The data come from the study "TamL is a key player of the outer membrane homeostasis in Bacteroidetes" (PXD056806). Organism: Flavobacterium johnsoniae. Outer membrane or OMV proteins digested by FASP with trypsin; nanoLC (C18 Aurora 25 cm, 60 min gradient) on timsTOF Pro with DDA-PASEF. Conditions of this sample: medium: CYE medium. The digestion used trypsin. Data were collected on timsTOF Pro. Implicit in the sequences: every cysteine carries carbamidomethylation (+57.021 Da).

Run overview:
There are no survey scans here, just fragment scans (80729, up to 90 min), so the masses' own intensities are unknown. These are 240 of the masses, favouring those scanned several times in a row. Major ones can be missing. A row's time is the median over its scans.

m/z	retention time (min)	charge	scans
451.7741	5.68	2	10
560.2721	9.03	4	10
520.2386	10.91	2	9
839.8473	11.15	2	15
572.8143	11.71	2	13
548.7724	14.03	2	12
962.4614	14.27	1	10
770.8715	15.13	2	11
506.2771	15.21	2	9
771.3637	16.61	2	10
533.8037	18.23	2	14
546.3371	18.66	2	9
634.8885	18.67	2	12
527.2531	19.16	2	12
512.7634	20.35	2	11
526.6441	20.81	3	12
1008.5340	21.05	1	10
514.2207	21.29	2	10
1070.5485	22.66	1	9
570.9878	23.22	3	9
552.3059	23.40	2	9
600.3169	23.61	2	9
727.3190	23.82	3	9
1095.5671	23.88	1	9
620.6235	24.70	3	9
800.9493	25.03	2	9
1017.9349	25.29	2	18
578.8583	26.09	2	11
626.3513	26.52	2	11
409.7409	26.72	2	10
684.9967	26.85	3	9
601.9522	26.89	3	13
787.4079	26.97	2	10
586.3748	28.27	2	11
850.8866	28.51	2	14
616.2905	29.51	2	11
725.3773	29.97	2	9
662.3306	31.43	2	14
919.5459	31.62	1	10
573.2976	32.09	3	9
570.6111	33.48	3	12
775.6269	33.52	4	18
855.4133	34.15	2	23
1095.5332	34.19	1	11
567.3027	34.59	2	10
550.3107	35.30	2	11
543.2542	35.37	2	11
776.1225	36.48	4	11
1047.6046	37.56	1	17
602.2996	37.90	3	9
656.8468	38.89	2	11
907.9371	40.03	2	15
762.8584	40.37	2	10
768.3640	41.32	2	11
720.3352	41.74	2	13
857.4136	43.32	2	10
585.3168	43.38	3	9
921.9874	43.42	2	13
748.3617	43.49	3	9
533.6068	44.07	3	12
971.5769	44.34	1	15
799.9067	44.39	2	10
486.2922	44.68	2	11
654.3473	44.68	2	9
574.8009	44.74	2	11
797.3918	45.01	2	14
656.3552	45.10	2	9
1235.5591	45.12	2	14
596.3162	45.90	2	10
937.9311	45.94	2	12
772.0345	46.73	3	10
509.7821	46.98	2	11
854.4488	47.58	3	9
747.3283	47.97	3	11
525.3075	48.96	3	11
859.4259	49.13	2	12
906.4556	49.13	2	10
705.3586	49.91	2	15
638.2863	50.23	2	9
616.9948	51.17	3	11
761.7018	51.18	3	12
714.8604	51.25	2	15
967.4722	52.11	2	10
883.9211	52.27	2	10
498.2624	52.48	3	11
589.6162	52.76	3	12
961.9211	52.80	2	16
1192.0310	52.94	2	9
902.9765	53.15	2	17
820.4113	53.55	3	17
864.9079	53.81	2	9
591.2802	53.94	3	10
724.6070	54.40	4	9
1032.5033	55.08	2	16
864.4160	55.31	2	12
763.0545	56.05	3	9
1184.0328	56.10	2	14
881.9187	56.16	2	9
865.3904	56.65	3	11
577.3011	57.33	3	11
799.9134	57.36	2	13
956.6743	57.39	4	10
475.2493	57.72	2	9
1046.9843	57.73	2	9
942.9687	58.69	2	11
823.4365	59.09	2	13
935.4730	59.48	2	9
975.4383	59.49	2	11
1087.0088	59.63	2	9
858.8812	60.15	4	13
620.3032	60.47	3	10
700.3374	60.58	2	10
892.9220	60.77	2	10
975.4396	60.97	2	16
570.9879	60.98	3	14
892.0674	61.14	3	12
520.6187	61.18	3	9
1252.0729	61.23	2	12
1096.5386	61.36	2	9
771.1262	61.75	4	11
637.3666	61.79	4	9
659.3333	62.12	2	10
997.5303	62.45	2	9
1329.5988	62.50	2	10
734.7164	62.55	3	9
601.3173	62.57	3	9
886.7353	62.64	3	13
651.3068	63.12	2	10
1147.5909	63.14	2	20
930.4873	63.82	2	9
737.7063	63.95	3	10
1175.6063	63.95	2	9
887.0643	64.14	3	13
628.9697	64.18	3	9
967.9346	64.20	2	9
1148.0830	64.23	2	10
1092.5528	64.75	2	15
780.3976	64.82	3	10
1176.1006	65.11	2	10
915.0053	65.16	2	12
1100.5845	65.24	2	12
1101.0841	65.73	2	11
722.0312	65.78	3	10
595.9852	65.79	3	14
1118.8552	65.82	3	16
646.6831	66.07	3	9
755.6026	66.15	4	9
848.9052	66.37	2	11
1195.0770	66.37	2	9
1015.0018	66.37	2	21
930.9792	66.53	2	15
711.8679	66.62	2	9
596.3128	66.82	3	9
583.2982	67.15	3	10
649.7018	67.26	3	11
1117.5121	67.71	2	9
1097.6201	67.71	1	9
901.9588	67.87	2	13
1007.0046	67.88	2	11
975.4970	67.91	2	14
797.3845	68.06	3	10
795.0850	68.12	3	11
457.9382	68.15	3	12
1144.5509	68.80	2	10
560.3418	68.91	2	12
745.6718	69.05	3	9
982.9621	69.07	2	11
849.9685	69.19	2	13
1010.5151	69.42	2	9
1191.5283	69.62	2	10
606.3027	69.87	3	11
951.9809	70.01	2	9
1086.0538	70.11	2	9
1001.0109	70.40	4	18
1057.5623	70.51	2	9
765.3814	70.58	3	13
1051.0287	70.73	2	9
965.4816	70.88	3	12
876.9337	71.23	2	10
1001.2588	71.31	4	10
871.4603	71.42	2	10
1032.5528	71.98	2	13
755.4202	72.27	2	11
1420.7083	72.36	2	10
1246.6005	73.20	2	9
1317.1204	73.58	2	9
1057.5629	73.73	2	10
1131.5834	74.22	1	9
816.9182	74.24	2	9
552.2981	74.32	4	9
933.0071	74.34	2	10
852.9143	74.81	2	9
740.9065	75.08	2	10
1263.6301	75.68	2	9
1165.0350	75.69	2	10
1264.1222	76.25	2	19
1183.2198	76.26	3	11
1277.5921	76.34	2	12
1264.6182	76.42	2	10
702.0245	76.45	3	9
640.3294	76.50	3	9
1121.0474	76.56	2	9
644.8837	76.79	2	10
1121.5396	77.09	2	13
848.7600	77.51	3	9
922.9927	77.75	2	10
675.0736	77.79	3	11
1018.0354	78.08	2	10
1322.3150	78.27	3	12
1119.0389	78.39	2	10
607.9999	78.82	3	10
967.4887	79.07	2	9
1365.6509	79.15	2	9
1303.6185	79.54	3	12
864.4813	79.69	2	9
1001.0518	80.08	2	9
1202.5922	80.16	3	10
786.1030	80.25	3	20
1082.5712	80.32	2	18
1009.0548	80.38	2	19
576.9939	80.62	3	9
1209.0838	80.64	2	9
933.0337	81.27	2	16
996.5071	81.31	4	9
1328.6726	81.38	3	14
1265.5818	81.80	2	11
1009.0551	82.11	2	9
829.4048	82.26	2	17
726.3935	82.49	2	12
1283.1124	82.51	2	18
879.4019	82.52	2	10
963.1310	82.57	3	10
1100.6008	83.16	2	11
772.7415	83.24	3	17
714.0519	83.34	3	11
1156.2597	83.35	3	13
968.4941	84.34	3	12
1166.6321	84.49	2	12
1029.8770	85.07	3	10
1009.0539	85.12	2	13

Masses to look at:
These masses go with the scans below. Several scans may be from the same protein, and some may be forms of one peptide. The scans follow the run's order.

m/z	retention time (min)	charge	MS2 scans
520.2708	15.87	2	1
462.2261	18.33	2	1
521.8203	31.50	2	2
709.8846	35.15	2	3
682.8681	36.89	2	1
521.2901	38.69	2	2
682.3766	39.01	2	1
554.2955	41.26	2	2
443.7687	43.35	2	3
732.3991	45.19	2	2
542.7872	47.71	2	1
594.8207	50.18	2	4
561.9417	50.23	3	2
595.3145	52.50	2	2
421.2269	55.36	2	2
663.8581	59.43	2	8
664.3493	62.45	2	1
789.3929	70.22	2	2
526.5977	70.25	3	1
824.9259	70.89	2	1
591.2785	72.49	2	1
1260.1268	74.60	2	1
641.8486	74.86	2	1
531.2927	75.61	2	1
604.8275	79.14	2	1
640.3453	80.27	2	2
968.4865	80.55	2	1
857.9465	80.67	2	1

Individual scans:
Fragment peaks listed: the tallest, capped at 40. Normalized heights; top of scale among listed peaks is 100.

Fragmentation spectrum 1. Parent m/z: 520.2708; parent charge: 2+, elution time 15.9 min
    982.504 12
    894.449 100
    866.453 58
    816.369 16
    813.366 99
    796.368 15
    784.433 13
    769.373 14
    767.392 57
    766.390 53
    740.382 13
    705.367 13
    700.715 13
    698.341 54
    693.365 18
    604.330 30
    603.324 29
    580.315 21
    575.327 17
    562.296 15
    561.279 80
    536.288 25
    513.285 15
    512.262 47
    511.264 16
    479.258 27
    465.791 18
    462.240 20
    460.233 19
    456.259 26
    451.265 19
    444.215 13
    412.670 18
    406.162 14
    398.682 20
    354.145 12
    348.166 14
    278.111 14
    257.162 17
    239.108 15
ID: IIDHTPMGR, 0.99
From: NAD(P)-dependent dehydrogenase, short-chain alcohol dehydrogenase family (SAMN05444388_11266, A0A1M5TWQ8)
Peak labels: [(451.265, "a(4)"), (460.233, "y(4)"), (479.258, "b(4)"), (511.264, "precursor-H2O 2+"), (561.279, "y(5)"), (562.296, "b(5)-H2O"), (580.315, "b(5)"), (698.341, "y(6)"), (813.366, "y(7)")]

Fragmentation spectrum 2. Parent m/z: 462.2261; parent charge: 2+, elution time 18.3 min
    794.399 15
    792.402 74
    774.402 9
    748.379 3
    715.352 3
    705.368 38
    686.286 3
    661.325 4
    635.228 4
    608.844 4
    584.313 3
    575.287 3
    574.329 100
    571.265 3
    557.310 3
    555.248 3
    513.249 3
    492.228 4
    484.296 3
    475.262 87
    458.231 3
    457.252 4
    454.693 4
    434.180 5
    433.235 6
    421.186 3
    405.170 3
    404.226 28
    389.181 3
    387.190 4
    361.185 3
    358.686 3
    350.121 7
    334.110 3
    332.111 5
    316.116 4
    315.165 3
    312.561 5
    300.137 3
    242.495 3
ID: MSMVAGTAR, 0.99
From: Large ribosomal subunit protein uL11 (rplK, A5FIK2)
Peak labels: [(332.111, "b(3)-H2O"), (350.121, "b(3)"), (404.226, "y(4)"), (457.252, "y(5)-H2O"), (458.231, "y(5)-NH3"), (475.262, "y(5)"), (557.310, "y(6)-NH3"), (574.329, "y(6)"), (705.368, "y(7)"), (774.402, "y(8)-H2O"), (792.402, "y(8)")]

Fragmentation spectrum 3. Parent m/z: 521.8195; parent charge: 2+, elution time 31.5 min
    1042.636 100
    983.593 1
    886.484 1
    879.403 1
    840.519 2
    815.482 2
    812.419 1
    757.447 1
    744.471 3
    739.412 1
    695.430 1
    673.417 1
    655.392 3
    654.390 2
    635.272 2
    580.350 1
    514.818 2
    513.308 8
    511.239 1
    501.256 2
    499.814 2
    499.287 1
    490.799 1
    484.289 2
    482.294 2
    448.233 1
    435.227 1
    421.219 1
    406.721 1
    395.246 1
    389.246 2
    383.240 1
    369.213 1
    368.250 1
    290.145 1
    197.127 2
ID: RAALIETIR, 0.90
From: 5'-nucleotidase (SAMN05444388_104103, A0A1M6V6T4)
Peak labels: [(369.213, "b(7)-H2O 2+"), (389.246, "y(3)"), (395.246, "b(4)-NH3"), (513.308, "precursor-NH3 2+"), (654.390, "b(6)"), (744.471, "y(6)"), (1042.636, "precursor")]

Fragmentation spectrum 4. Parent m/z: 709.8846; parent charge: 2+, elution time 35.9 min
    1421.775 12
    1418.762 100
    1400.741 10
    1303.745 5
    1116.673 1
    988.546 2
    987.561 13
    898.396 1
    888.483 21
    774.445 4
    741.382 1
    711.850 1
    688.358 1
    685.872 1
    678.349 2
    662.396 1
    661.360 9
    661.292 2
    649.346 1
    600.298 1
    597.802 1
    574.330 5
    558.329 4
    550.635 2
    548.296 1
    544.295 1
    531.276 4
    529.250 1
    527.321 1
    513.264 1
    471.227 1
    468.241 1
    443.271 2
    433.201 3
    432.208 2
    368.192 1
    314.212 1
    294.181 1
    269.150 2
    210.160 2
ID: DSTKVNLSLANTR, 0.99
From: NH(3)-dependent NAD(+) synthetase (SAMN05444388_101113, A0A1M5FUR6)
Peak labels: [(432.208, "b(4)"), (513.264, "b(5)-H2O"), (531.276, "b(5)"), (558.329, "y(10) 2+"), (574.330, "y(5)"), (661.360, "y(6)"), (741.382, "b(7)-NH3"), (774.445, "y(7)"), (888.483, "y(8)"), (987.561, "y(9)"), (1418.762, "precursor")]

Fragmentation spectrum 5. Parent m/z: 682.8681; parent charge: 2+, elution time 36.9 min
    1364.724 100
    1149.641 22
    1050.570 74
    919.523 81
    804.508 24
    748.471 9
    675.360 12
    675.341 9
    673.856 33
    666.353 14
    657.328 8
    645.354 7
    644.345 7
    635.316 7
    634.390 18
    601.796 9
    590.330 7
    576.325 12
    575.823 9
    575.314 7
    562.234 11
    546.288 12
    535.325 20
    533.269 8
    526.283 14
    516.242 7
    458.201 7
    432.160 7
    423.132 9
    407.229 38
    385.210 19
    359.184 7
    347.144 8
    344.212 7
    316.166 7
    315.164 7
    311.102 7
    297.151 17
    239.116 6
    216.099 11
ID: NTVMN[Deamidated]GLVKPYK, 0.99
From: 5'-nucleotidase (SAMN05444388_104103, A0A1M6V6T4)
Peak labels: [(216.099, "b(2)"), (297.151, "b(3)-H2O"), (315.164, "b(3)"), (385.210, "internal N[Deamidated]GLV"), (407.229, "y(3)"), (535.325, "y(4)"), (575.314, "y(10) 2+"), (634.390, "y(5)"), (673.856, "precursor-H2O 2+"), (804.508, "y(7)"), (919.523, "y(8)"), (1050.570, "y(9)"), (1149.641, "y(10)"), (1364.724, "precursor")]

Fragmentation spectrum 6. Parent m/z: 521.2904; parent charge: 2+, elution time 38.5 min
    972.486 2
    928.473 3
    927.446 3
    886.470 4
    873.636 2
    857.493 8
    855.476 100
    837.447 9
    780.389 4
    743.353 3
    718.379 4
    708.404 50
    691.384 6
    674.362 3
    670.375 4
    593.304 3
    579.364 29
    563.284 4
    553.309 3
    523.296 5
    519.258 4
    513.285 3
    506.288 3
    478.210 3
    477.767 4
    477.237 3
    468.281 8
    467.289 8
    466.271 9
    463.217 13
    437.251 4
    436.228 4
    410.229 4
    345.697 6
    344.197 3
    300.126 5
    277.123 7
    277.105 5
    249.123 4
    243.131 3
ID: SVFEIYKR, 0.99
From: NH(3)-dependent NAD(+) synthetase (SAMN05444388_101113, A0A1M5FUR6)
Peak labels: [(243.131, "internal EI"), (345.697, "y(5)-H2O 2+"), (463.217, "b(4)"), (466.271, "y(3)"), (477.767, "y(7) 2+"), (579.364, "y(4)"), (691.384, "y(5)-NH3"), (708.404, "y(5)"), (837.447, "y(6)-H2O"), (855.476, "y(6)")]

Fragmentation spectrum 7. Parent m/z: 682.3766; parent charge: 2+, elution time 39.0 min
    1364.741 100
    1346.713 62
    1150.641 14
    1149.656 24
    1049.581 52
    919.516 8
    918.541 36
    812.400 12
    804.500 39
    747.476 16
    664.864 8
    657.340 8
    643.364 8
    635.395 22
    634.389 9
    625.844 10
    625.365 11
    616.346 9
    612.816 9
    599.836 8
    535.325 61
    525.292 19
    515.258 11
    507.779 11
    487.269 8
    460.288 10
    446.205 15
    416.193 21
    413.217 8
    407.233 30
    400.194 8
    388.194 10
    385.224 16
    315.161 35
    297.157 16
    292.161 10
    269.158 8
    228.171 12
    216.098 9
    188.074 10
Against scan 5, the neutral mass is about 0.98 Da lighter. Recurring here: that scan's b(2), b(3), y(3), y(4), y(5) and y(7). Moved by the same mass: that scan's y(8) to 918.541, y(9) to 1049.581.
ID: NTVMNGLVKPYK, 0.99
From: 5'-nucleotidase (SAMN05444388_104103, A0A1M6V6T4)
Peak labels: [(216.098, "b(2)"), (228.171, "internal VK"), (297.157, "b(3)-H2O"), (315.161, "b(3)"), (407.233, "y(3)"), (416.193, "internal MNGL"), (446.205, "b(4)"), (525.292, "y(9) 2+"), (535.325, "y(4)"), (616.346, "y(11)-H2O 2+"), (634.389, "y(5)"), (747.476, "y(6)"), (804.500, "y(7)"), (812.400, "b(8)-NH3"), (918.541, "y(8)"), (1049.581, "y(9)")]

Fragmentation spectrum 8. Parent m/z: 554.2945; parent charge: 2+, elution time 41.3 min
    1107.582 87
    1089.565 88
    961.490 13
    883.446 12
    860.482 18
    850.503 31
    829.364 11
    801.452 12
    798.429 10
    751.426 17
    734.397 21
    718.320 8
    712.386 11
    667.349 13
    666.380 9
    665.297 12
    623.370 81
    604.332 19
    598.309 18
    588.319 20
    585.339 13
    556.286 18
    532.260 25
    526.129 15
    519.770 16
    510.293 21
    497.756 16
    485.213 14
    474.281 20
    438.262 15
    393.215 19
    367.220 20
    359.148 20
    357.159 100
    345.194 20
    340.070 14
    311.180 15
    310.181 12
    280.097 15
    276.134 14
ID: CPVQITVYK, 0.99
From: Large ribosomal subunit protein uL11 (rplK, A5FIK2)
Peak labels: [(310.181, "y(2)"), (357.159, "b(3)"), (367.220, "y(6)-H2O 2+"), (474.281, "y(8) 2+"), (485.213, "b(4)"), (510.293, "y(4)"), (598.309, "b(5)"), (623.370, "y(5)"), (734.397, "y(6)-NH3"), (751.426, "y(6)"), (798.429, "b(7)"), (850.503, "y(7)"), (961.490, "b(8)"), (1107.582, "precursor")]

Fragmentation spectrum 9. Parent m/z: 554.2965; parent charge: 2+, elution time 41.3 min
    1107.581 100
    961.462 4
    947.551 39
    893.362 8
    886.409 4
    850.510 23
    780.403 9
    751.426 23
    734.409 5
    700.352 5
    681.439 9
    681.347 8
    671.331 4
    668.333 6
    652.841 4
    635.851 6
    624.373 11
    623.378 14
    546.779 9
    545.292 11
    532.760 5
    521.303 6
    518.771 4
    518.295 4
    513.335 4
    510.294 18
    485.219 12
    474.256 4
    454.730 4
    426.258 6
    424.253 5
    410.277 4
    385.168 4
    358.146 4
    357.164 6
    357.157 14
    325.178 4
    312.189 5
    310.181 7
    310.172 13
The same precursor as scan 8 and at about the same time. Shared peaks include that scan's b(3), b(4), y(2), y(4), y(5), y(6) and y(7).
ID: CPVQITVYK, 0.99
From: Large ribosomal subunit protein uL11 (rplK, A5FIK2)
Peak labels: [(310.172, "y(2)"), (312.189, "y(5) 2+"), (357.157, "b(3)"), (485.219, "b(4)"), (510.294, "y(4)"), (545.292, "precursor-H2O 2+"), (623.378, "y(5)"), (681.347, "b(6)-H2O"), (734.409, "y(6)-NH3"), (751.426, "y(6)"), (780.403, "b(7)-H2O"), (850.510, "y(7)"), (947.551, "y(8)"), (961.462, "b(8)"), (1107.581, "precursor")]

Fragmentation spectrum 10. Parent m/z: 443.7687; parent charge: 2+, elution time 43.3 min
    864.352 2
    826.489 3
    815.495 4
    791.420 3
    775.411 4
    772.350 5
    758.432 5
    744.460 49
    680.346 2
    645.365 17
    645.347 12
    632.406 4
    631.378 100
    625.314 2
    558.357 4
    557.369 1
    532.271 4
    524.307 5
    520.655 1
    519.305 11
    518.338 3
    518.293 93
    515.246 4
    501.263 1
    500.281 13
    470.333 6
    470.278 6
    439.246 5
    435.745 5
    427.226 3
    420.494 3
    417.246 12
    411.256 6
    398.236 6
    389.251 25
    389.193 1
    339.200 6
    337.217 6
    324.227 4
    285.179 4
ID: AALIETIR, 0.99
From: 5'-nucleotidase (SAMN05444388_104103, A0A1M6V6T4)
Peak labels: [(389.251, "y(3)"), (500.281, "y(4)-H2O"), (501.263, "y(4)-NH3"), (518.293, "y(4)"), (631.378, "y(5)"), (744.460, "y(6)"), (815.495, "y(7)")]

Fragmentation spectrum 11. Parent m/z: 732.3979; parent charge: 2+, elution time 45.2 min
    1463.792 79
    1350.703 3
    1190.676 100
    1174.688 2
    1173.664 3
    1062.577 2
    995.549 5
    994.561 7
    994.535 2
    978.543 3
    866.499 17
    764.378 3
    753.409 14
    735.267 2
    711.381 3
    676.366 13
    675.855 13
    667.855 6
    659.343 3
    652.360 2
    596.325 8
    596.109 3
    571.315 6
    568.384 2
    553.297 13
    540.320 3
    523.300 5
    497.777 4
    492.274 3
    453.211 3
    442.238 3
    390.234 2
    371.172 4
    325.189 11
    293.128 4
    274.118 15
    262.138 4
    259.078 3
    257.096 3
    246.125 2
ID: ICPVQITVYKDK, 0.99
From: Large ribosomal subunit protein uL11 (rplK, A5FIK2)
Peak labels: [(246.125, "a(2)"), (262.138, "y(2)"), (274.118, "b(2)"), (371.172, "b(3)"), (390.234, "y(3)"), (497.777, "y(8) 2+"), (553.297, "y(4)"), (652.360, "y(5)"), (659.343, "b(11) 2+"), (675.855, "y(11) 2+"), (711.381, "b(6)"), (753.409, "y(6)"), (866.499, "y(7)"), (994.561, "y(8)"), (1173.664, "y(10)-NH3"), (1190.676, "y(10)"), (1350.703, "y(11)"), (1463.792, "precursor")]

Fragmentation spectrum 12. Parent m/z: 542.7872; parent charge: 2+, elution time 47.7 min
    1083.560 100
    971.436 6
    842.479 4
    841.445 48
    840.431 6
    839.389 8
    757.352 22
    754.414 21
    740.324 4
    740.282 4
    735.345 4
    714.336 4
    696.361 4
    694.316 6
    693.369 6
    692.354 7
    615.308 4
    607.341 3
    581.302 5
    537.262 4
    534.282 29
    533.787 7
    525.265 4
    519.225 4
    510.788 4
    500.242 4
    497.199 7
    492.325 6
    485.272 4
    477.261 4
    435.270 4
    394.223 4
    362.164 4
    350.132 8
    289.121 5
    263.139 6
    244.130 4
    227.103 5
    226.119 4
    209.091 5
ID: DKSFDFVVK, 0.99
From: Large ribosomal subunit protein uL11 (rplK, A5FIK2)
Peak labels: [(226.119, "b(2)-H2O"), (227.103, "b(2)-NH3"), (244.130, "b(2)"), (350.132, "internal SFD"), (485.272, "y(8) 2+"), (492.325, "y(4)"), (497.199, "internal SFDF"), (533.787, "precursor-H2O 2+"), (534.282, "precursor-NH3 2+"), (607.341, "y(5)"), (740.324, "b(6)"), (754.414, "y(6)"), (839.389, "b(7)"), (841.445, "y(7)")]

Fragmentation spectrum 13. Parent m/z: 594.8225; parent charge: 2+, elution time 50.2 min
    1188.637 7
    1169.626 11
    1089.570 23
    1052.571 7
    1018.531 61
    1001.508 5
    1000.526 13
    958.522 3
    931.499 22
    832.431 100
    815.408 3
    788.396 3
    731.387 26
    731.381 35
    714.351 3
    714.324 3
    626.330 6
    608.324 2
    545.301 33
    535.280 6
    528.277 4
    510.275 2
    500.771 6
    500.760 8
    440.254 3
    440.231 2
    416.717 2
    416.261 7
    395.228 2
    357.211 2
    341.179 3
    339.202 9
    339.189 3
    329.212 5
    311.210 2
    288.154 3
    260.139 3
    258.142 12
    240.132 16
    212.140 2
ID: VASVTWEQIR, 0.99
From: Large ribosomal subunit protein uL11 (rplK, A5FIK2)
Peak labels: [(240.132, "b(3)-H2O"), (258.142, "b(3)"), (288.154, "internal SVT"), (339.202, "b(4)-H2O"), (357.211, "b(4)"), (416.261, "y(3)"), (416.717, "y(6) 2+"), (440.254, "b(5)-H2O"), (500.760, "y(8)-H2O 2+"), (528.277, "y(4)-NH3"), (545.301, "y(4)"), (626.330, "b(6)-H2O"), (714.351, "y(5)-NH3"), (731.381, "y(5)"), (815.408, "y(6)-NH3"), (832.431, "y(6)"), (931.499, "y(7)"), (1000.526, "y(8)-H2O"), (1001.508, "y(8)-NH3"), (1018.531, "y(8)"), (1089.570, "y(9)"), (1188.637, "precursor")]

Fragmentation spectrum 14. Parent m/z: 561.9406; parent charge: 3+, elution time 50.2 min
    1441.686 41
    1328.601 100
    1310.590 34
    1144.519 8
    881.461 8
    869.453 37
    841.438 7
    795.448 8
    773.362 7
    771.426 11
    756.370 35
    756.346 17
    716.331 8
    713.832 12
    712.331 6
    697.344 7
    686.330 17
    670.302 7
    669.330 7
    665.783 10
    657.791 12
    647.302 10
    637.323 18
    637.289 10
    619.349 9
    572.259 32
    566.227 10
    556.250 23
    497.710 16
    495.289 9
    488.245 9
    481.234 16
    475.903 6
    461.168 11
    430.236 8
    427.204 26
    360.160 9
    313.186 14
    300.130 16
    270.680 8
ID: ELLGQNCLSIEDHR, 0.99
From: Uncharacterized protein (Fjoh_0752, A5FLY0)
Peak labels: [(300.130, "internal GQN"), (427.204, "y(3)"), (481.234, "y(12) 3+"), (556.250, "y(4)"), (572.259, "y(9) 2+"), (637.323, "b(6)-H2O"), (669.330, "y(5)"), (712.331, "y(12)-H2O 2+"), (756.370, "y(6)"), (869.453, "y(7)"), (1310.590, "y(11)-H2O"), (1328.601, "y(11)"), (1441.686, "y(12)")]

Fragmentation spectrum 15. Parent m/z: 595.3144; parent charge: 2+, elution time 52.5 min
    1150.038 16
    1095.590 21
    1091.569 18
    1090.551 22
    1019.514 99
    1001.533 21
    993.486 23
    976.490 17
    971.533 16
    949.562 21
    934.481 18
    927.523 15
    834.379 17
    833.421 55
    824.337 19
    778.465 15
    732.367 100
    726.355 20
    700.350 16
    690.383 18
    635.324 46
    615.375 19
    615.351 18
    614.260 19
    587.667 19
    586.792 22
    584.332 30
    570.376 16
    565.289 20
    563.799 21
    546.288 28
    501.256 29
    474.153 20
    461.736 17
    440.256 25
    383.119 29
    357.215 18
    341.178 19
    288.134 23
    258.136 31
Relative to scan 13, this peptide measures about 0.98 Da heavier. The peaks in common include scan 13's b(4). Shifted by that mass: scan 13's y(4) to 546.288, y(5) to 732.367, y(6) to 833.421, y(8) to 1019.514, y(9) to 1090.551.
ID: VASVTWEQ[Deamidated]IR, 0.95
From: Large ribosomal subunit protein uL11 (rplK, A5FIK2)
Peak labels: [(357.215, "b(4)"), (501.256, "y(8)-H2O 2+"), (546.288, "y(4)"), (732.367, "y(5)"), (833.421, "y(6)"), (1019.514, "y(8)"), (1090.551, "y(9)")]

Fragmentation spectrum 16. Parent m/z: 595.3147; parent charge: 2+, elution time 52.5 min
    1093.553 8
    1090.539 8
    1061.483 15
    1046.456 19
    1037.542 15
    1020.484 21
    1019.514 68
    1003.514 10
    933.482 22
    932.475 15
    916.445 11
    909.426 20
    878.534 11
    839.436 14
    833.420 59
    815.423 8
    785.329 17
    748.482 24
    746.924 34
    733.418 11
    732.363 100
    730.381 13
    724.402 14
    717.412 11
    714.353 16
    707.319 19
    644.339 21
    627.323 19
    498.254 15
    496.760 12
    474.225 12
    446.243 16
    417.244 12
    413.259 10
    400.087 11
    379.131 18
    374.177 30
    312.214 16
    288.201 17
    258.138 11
Same precursor as scan 15 and at about the same time. Shared peaks include scan 15's y(5), y(6), y(8) and y(9).
ID: VASVTWEQ[Deamidated]IR, 0.99
From: Large ribosomal subunit protein uL11 (rplK, A5FIK2)
Peak labels: [(258.138, "b(3)"), (288.201, "y(2)"), (417.244, "y(3)"), (644.339, "b(6)"), (714.353, "y(5)-H2O"), (732.363, "y(5)"), (833.420, "y(6)"), (932.475, "y(7)"), (1019.514, "y(8)"), (1090.539, "y(9)")]

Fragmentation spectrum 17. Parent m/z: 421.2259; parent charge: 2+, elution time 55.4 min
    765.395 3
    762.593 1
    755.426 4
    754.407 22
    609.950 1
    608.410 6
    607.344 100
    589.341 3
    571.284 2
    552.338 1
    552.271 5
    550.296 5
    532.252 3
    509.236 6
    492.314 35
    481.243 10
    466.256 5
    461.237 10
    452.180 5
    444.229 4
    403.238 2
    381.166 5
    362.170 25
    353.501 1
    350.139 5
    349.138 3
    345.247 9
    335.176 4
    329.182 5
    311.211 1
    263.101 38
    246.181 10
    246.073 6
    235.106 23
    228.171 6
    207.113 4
Relative to scan 12, the neutral mass is about 243.12 Da lighter. Recurring here: that scan's y(4), y(5) and y(6).
ID: SFDFVVK, 0.99
From: Large ribosomal subunit protein uL11 (rplK, A5FIK2)
Peak labels: [(207.113, "a(2)"), (228.171, "y(2)-H2O"), (235.106, "b(2)"), (246.181, "y(2)"), (263.101, "internal FD"), (345.247, "y(3)"), (362.170, "internal DFV"), (461.237, "internal DFVV"), (492.314, "y(4)"), (509.236, "internal FDFV"), (607.344, "y(5)"), (754.407, "y(6)")]

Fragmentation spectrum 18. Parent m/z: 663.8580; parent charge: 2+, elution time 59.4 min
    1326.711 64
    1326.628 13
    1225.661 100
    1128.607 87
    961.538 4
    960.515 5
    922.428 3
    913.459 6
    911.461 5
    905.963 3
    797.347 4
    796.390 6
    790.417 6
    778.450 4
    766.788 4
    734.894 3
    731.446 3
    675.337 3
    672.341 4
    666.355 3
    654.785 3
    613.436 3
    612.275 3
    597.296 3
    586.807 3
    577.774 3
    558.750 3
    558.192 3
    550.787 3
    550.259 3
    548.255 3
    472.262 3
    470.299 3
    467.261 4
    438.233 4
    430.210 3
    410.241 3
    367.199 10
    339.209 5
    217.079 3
ID: TPPAAVQLMEAAK, 0.99
From: Large ribosomal subunit protein uL11 (rplK, A5FIK2)
Peak labels: [(367.199, "b(4)"), (410.241, "a(5)"), (438.233, "b(5)"), (467.261, "internal PAAVQ"), (472.262, "internal VQLM"), (778.450, "b(8)"), (790.417, "y(7)"), (960.515, "y(9)"), (1128.607, "y(11)"), (1225.661, "y(12)"), (1326.711, "precursor")]

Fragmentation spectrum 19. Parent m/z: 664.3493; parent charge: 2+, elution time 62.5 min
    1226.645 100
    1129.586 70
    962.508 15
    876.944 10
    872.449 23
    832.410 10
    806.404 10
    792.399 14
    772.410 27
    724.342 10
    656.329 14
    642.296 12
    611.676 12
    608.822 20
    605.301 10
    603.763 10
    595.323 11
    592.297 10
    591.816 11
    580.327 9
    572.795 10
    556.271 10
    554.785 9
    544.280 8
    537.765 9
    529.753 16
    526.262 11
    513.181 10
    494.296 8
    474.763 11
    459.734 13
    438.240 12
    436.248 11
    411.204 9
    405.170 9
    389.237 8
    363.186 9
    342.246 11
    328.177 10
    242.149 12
ID: no confident match

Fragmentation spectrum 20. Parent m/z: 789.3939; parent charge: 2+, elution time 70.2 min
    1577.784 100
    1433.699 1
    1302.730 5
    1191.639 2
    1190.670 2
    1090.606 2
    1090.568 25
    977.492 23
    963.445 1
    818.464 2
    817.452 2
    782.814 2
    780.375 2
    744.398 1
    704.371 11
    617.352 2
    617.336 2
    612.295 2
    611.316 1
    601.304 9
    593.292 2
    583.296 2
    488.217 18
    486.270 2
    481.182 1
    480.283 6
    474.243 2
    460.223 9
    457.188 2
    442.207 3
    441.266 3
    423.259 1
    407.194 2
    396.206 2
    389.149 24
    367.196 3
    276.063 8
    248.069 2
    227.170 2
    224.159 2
ID: CDLVICLSHLGYK, 0.99
From: 5'-nucleotidase (SAMN05444388_104103, A0A1M6V6T4)
Peak labels: [(248.069, "a(2)"), (276.063, "b(2)"), (367.196, "y(3)"), (389.149, "b(3)"), (460.223, "a(4)"), (480.283, "y(4)"), (486.270, "internal LVIC"), (488.217, "b(4)"), (583.296, "b(5)-H2O"), (601.304, "b(5)"), (617.336, "y(5)"), (704.371, "y(6)"), (780.375, "precursor-H2O 2+"), (817.452, "y(7)"), (977.492, "y(8)"), (1090.568, "y(9)"), (1302.730, "y(11)"), (1577.784, "precursor")]

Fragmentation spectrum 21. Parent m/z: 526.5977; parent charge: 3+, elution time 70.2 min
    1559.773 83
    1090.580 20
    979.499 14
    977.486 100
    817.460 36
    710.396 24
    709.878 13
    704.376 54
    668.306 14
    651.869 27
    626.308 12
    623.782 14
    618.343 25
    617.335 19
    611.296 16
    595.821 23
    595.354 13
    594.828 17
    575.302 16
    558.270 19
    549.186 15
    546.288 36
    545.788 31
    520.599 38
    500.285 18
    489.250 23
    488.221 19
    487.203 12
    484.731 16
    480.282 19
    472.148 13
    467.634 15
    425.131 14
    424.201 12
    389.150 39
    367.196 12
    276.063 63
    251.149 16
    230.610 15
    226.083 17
Same neutral mass as scan 20, in a different charge state and at about the same time. The peaks in common include that scan's b(4), y(3), y(4), y(5), y(6), y(7), y(8) and y(9).
ID: CDLVICLSHLGYK, 0.99
From: 5'-nucleotidase (SAMN05444388_104103, A0A1M6V6T4)
Peak labels: [(251.149, "internal HL"), (276.063, "b(2)"), (367.196, "y(3)"), (389.150, "b(3)"), (480.282, "y(4)"), (488.221, "b(4)"), (489.250, "y(8) 2+"), (520.599, "precursor-H2O 3+"), (545.788, "y(9) 2+"), (546.288, "y(9) 2+ iso1"), (617.335, "y(5)"), (651.869, "y(11) 2+"), (704.376, "y(6)"), (817.460, "y(7)"), (977.486, "y(8)"), (1090.580, "y(9)")]

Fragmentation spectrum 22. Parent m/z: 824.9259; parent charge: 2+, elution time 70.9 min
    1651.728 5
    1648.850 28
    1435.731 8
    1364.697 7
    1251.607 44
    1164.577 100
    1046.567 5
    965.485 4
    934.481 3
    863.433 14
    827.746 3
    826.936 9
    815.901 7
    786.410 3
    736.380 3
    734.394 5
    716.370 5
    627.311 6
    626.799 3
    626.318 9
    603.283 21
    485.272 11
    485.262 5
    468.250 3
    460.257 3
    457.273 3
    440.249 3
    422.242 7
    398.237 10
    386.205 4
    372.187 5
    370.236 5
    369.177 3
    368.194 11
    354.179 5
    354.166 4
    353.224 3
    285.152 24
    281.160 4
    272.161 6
ID: VNAISPGFFIGEQNR, 0.99
From: NAD(P)-dependent dehydrogenase, short-chain alcohol dehydrogenase family (SAMN05444388_11266, A0A1M5TWQ8)
Peak labels: [(272.161, "internal AIS"), (285.152, "b(3)"), (386.205, "internal NAIS"), (398.237, "b(4)"), (457.273, "a(5)"), (468.250, "b(5)-NH3"), (485.272, "b(5)"), (603.283, "y(5)"), (626.318, "y(11) 2+"), (716.370, "y(6)"), (786.410, "b(8)"), (863.433, "y(7)"), (1046.567, "b(10)"), (1164.577, "y(10)"), (1251.607, "y(11)"), (1364.697, "y(12)"), (1435.731, "y(13)"), (1648.850, "precursor")]

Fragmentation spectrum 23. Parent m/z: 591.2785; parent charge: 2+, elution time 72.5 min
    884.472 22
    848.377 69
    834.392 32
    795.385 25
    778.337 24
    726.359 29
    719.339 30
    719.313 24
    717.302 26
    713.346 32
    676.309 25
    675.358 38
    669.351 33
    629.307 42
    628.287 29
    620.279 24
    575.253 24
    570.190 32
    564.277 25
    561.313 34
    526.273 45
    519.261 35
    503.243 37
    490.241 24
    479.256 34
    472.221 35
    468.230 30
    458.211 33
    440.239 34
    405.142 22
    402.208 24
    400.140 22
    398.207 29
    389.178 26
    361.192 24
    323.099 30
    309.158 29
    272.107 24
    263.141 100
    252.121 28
ID: SMGITVSGDAPF, 0.90
From: Large ribosomal subunit protein uL11 (rplK, A5FIK2)
Peak labels: [(263.141, "y(2)"), (361.192, "a(4)"), (389.178, "b(4)"), (472.221, "b(5)-H2O"), (490.241, "b(5)"), (575.253, "y(6)-H2O"), (848.377, "b(9)")]

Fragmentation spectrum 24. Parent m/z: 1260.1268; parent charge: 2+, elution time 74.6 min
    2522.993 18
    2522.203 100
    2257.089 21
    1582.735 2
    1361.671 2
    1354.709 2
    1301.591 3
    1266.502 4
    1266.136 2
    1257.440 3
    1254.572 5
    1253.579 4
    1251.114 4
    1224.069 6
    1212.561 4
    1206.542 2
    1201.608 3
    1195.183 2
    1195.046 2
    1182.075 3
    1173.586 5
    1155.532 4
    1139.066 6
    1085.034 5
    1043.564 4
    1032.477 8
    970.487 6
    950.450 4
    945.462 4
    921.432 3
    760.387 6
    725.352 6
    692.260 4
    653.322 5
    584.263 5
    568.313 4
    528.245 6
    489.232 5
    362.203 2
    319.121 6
ID: SSGSGLGTIPVSDTNDKGLDNIQML, 0.60 or something unlisted, 0.40
From: Uncharacterized protein (Fjoh_0752, A5FLY0), if the peptide is right
Peak labels: [(319.121, "b(4)"), (489.232, "b(6)"), (528.245, "b(7)-H2O"), (760.387, "b(9)"), (1251.114, "precursor-H2O 2+"), (1361.671, "y(12)"), (2257.089, "b(23)")]

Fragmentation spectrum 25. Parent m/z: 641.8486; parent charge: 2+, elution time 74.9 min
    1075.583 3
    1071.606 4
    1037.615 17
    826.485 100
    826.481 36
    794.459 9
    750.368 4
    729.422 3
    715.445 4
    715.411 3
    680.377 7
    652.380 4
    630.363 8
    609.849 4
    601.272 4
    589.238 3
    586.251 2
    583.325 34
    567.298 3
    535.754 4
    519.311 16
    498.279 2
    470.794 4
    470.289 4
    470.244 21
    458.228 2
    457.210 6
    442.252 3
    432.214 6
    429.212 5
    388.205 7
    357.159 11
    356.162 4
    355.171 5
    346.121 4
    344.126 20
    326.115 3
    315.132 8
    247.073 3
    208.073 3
ID: MDPIPVCLIPK, 0.99
From: NH(3)-dependent NAD(+) synthetase (SAMN05444388_101113, A0A1M5FUR6)
Peak labels: [(247.073, "b(2)"), (326.115, "b(3)-H2O"), (344.126, "b(3)"), (357.159, "internal PVC"), (429.212, "a(4)"), (457.210, "b(4)"), (470.244, "internal IPVC"), (470.289, "y(8) 2+"), (470.794, "y(8) 2+ iso1"), (567.298, "internal PIPVC"), (583.325, "internal PVCLI"), (630.363, "y(5)"), (680.377, "internal PIPVCL"), (729.422, "y(6)"), (826.485, "y(7)")]

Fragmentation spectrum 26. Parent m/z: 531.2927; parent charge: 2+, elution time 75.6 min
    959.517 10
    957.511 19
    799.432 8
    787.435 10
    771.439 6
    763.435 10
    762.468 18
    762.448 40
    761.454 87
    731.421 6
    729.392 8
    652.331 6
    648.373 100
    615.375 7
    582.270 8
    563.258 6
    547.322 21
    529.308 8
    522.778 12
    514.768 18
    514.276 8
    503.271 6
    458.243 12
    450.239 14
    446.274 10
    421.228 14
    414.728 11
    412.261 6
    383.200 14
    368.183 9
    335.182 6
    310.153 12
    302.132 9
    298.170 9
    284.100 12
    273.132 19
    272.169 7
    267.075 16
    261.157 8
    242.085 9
ID: NWITTLWK, 0.99
From: Cytochrome c oxidase subunit I (BKM63_09205, A0A1J7CNE1)
Peak labels: [(273.132, "a(2)"), (284.100, "b(2)-NH3"), (446.274, "y(3)"), (522.778, "precursor-NH3 2+"), (529.308, "y(4)-H2O"), (547.322, "y(4)"), (648.373, "y(5)"), (729.392, "b(6)"), (761.454, "y(6)")]

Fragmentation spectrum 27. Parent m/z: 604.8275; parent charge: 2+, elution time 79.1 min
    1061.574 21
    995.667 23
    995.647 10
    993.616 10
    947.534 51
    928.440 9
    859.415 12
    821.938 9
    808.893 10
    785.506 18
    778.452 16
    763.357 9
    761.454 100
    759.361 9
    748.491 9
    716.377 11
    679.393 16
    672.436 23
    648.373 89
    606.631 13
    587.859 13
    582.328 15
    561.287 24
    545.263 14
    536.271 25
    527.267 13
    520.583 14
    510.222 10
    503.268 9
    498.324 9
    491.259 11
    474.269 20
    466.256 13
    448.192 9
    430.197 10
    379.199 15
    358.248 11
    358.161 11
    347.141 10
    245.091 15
ID: FNWITTLWK, 0.98
From: Cytochrome c oxidase subunit I (BKM63_09205, A0A1J7CNE1)
Peak labels: [(245.091, "b(2)-NH3"), (448.192, "b(3)"), (474.269, "y(7) 2+"), (561.287, "b(4)"), (648.373, "y(5)"), (761.454, "y(6)"), (947.534, "y(7)"), (1061.574, "y(8)")]

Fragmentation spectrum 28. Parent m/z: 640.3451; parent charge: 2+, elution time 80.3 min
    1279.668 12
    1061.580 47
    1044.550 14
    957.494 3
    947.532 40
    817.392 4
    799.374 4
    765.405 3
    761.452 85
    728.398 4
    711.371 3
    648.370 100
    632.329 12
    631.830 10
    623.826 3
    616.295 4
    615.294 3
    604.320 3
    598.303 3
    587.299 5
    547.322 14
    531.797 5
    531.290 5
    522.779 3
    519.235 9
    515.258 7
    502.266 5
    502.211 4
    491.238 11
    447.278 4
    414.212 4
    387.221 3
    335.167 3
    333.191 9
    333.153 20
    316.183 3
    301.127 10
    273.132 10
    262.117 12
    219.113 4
Against scan 27, the neutral mass is about 71.04 Da heavier. Recurring here: scan 27's y(5), y(6), y(7) and y(8). Moved by the same mass: scan 27's b(3) to 519.235 (b(4) here).
ID: AFNWITTLWK, 0.99
From: Cytochrome c oxidase subunit I (BKM63_09205, A0A1J7CNE1)
Peak labels: [(219.113, "b(2)"), (262.117, "internal FN"), (273.132, "internal NW-CO"), (301.127, "internal NW"), (316.183, "internal ITT"), (333.153, "b(3)"), (333.191, "y(2)"), (414.212, "internal NWI"), (491.238, "a(4)"), (502.211, "b(4)-NH3"), (502.266, "internal WITT"), (515.258, "internal NWIT"), (519.235, "b(4)"), (522.779, "y(8)-NH3 2+"), (531.290, "y(8) 2+"), (547.322, "y(4)"), (615.294, "b(5)-NH3"), (631.830, "precursor-NH3 2+"), (632.329, "precursor-NH3 2+ iso1"), (648.370, "y(5)"), (761.452, "y(6)"), (817.392, "b(7)-NH3"), (947.532, "y(7)"), (1044.550, "y(8)-NH3"), (1061.580, "y(8)")]

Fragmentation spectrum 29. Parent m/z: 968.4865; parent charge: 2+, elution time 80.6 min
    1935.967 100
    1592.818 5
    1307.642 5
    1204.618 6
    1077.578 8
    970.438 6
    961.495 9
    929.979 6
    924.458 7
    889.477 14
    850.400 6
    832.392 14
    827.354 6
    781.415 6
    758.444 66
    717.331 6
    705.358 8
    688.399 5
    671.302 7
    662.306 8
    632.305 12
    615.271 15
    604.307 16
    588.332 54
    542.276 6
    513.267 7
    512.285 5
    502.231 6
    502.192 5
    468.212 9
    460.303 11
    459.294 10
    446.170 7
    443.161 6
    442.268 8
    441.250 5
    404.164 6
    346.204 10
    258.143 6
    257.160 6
ID: AAIDNFTQWMAVELAQK, 0.90
From: NAD(P)-dependent dehydrogenase, short-chain alcohol dehydrogenase family (SAMN05444388_11266, A0A1M5TWQ8)
Peak labels: [(257.160, "y(2)-H2O"), (258.143, "y(2)-NH3"), (346.204, "y(3)"), (442.268, "y(4)-NH3"), (459.294, "y(4)"), (468.212, "b(5)-NH3"), (588.332, "y(5)"), (604.307, "a(6)"), (615.271, "b(6)-NH3"), (632.305, "b(6)"), (758.444, "y(7)"), (832.392, "y(14)-NH3 2+"), (889.477, "y(8)"), (924.458, "y(16)-NH3 2+"), (1935.967, "precursor")]

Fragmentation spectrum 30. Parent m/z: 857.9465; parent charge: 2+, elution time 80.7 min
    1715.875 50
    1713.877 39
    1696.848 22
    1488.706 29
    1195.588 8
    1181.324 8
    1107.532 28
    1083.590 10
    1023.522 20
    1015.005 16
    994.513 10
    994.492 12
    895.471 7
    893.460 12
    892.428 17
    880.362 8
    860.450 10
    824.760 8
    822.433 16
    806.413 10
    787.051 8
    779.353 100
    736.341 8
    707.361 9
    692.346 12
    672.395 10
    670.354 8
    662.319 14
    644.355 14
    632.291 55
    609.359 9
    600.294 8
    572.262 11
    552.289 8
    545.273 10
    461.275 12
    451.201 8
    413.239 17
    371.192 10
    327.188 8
ID: ILFSFNTIFPDADSK, 0.90
From: Transcriptional regulator, AraC family (Fjoh_3739, A5FDG2)
Peak labels: [(461.275, "b(4)"), (545.273, "y(10)-H2O 2+"), (632.291, "y(6)"), (662.319, "y(12)-H2O 2+"), (736.341, "y(13)-NH3 2+"), (779.353, "y(7)"), (806.413, "b(7)-NH3"), (892.428, "y(8)"), (1083.590, "b(9)"), (1107.532, "y(10)"), (1488.706, "y(13)")]

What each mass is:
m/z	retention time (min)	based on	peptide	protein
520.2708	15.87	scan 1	IIDHTPMGR	NAD(P)-dependent dehydrogenase, short-chain alcohol dehydrogenase family (A0A1M5TWQ8)
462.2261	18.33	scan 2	MSMVAGTAR	rplK
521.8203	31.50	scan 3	RAALIETIR	5'-nucleotidase (A0A1M6V6T4)
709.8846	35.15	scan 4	DSTKVNLSLANTR	NH(3)-dependent NAD(+) synthetase (A0A1M5FUR6)
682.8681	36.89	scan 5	NTVMN[Deamidated]GLVKPYK	5'-nucleotidase (A0A1M6V6T4)
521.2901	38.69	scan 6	SVFEIYKR	NH(3)-dependent NAD(+) synthetase (A0A1M5FUR6)
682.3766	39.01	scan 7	NTVMNGLVKPYK	5'-nucleotidase (A0A1M6V6T4)
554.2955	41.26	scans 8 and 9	CPVQITVYK	rplK
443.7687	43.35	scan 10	AALIETIR	5'-nucleotidase (A0A1M6V6T4)
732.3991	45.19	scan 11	ICPVQITVYKDK	rplK
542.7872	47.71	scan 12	DKSFDFVVK	rplK
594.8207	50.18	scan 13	VASVTWEQIR	rplK
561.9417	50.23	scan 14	ELLGQNCLSIEDHR	Uncharacterized protein (A5FLY0)
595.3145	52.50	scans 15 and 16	VASVTWEQ[Deamidated]IR	rplK
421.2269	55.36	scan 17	SFDFVVK	rplK
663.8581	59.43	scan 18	TPPAAVQLMEAAK	rplK
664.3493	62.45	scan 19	unlabelled	-
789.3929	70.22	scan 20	CDLVICLSHLGYK	5'-nucleotidase (A0A1M6V6T4)
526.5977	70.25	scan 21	CDLVICLSHLGYK	5'-nucleotidase (A0A1M6V6T4)
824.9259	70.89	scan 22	VNAISPGFFIGEQNR	NAD(P)-dependent dehydrogenase, short-chain alcohol dehydrogenase family (A0A1M5TWQ8)
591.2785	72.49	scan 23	SMGITVSGDAPF	rplK
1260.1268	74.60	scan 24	SSGSGLGTIPVSDTNDKGLDNIQML (uncertain)	Uncharacterized protein (A5FLY0), if the peptide is right
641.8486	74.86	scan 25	MDPIPVCLIPK	NH(3)-dependent NAD(+) synthetase (A0A1M5FUR6)
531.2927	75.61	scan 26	NWITTLWK	Cytochrome c oxidase subunit I (A0A1J7CNE1)
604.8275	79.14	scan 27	FNWITTLWK	Cytochrome c oxidase subunit I (A0A1J7CNE1)
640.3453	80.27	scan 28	AFNWITTLWK	Cytochrome c oxidase subunit I (A0A1J7CNE1)
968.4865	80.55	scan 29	AAIDNFTQWMAVELAQK	NAD(P)-dependent dehydrogenase, short-chain alcohol dehydrogenase family (A0A1M5TWQ8)
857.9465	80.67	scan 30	ILFSFNTIFPDADSK	Transcriptional regulator, AraC family (A5FDG2)

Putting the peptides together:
- Scans 1, 22 and 29: 3 peptides of NAD(P)-dependent dehydrogenase, short-chain alcohol dehydrogenase family (SAMN05444388_11266, A0A1M5TWQ8). These scans cover residues 170-186, 193-207 and 224-232 of its 270 residues.
- Scans 2, 8, 9, 11, 12, 13, 15, 16, 17, 18 and 23: 8 peptides of Large ribosomal subunit protein uL11 (rplK, A5FIK2). These scans cover residues 53-84, 97-106 and 125-145 of its 145 residues.
- Scans 3, 5, 7, 10, 20 and 21: 4 peptides of 5'-nucleotidase (SAMN05444388_104103, A0A1M6V6T4). These scans cover residues 65-73, 148-159 and 211-223 of its 303 residues.
- Scans 4, 6 and 25: 3 peptides of NH(3)-dependent NAD(+) synthetase (SAMN05444388_101113, A0A1M5FUR6). These scans cover residues 110-122, 239-246 and 255-265 of its 268 residues.
- Scans 26, 27 and 28: 3 peptides of Cytochrome c oxidase subunit I (BKM63_09205, A0A1J7CNE1). These scans cover residues 371-380 of its 600 residues.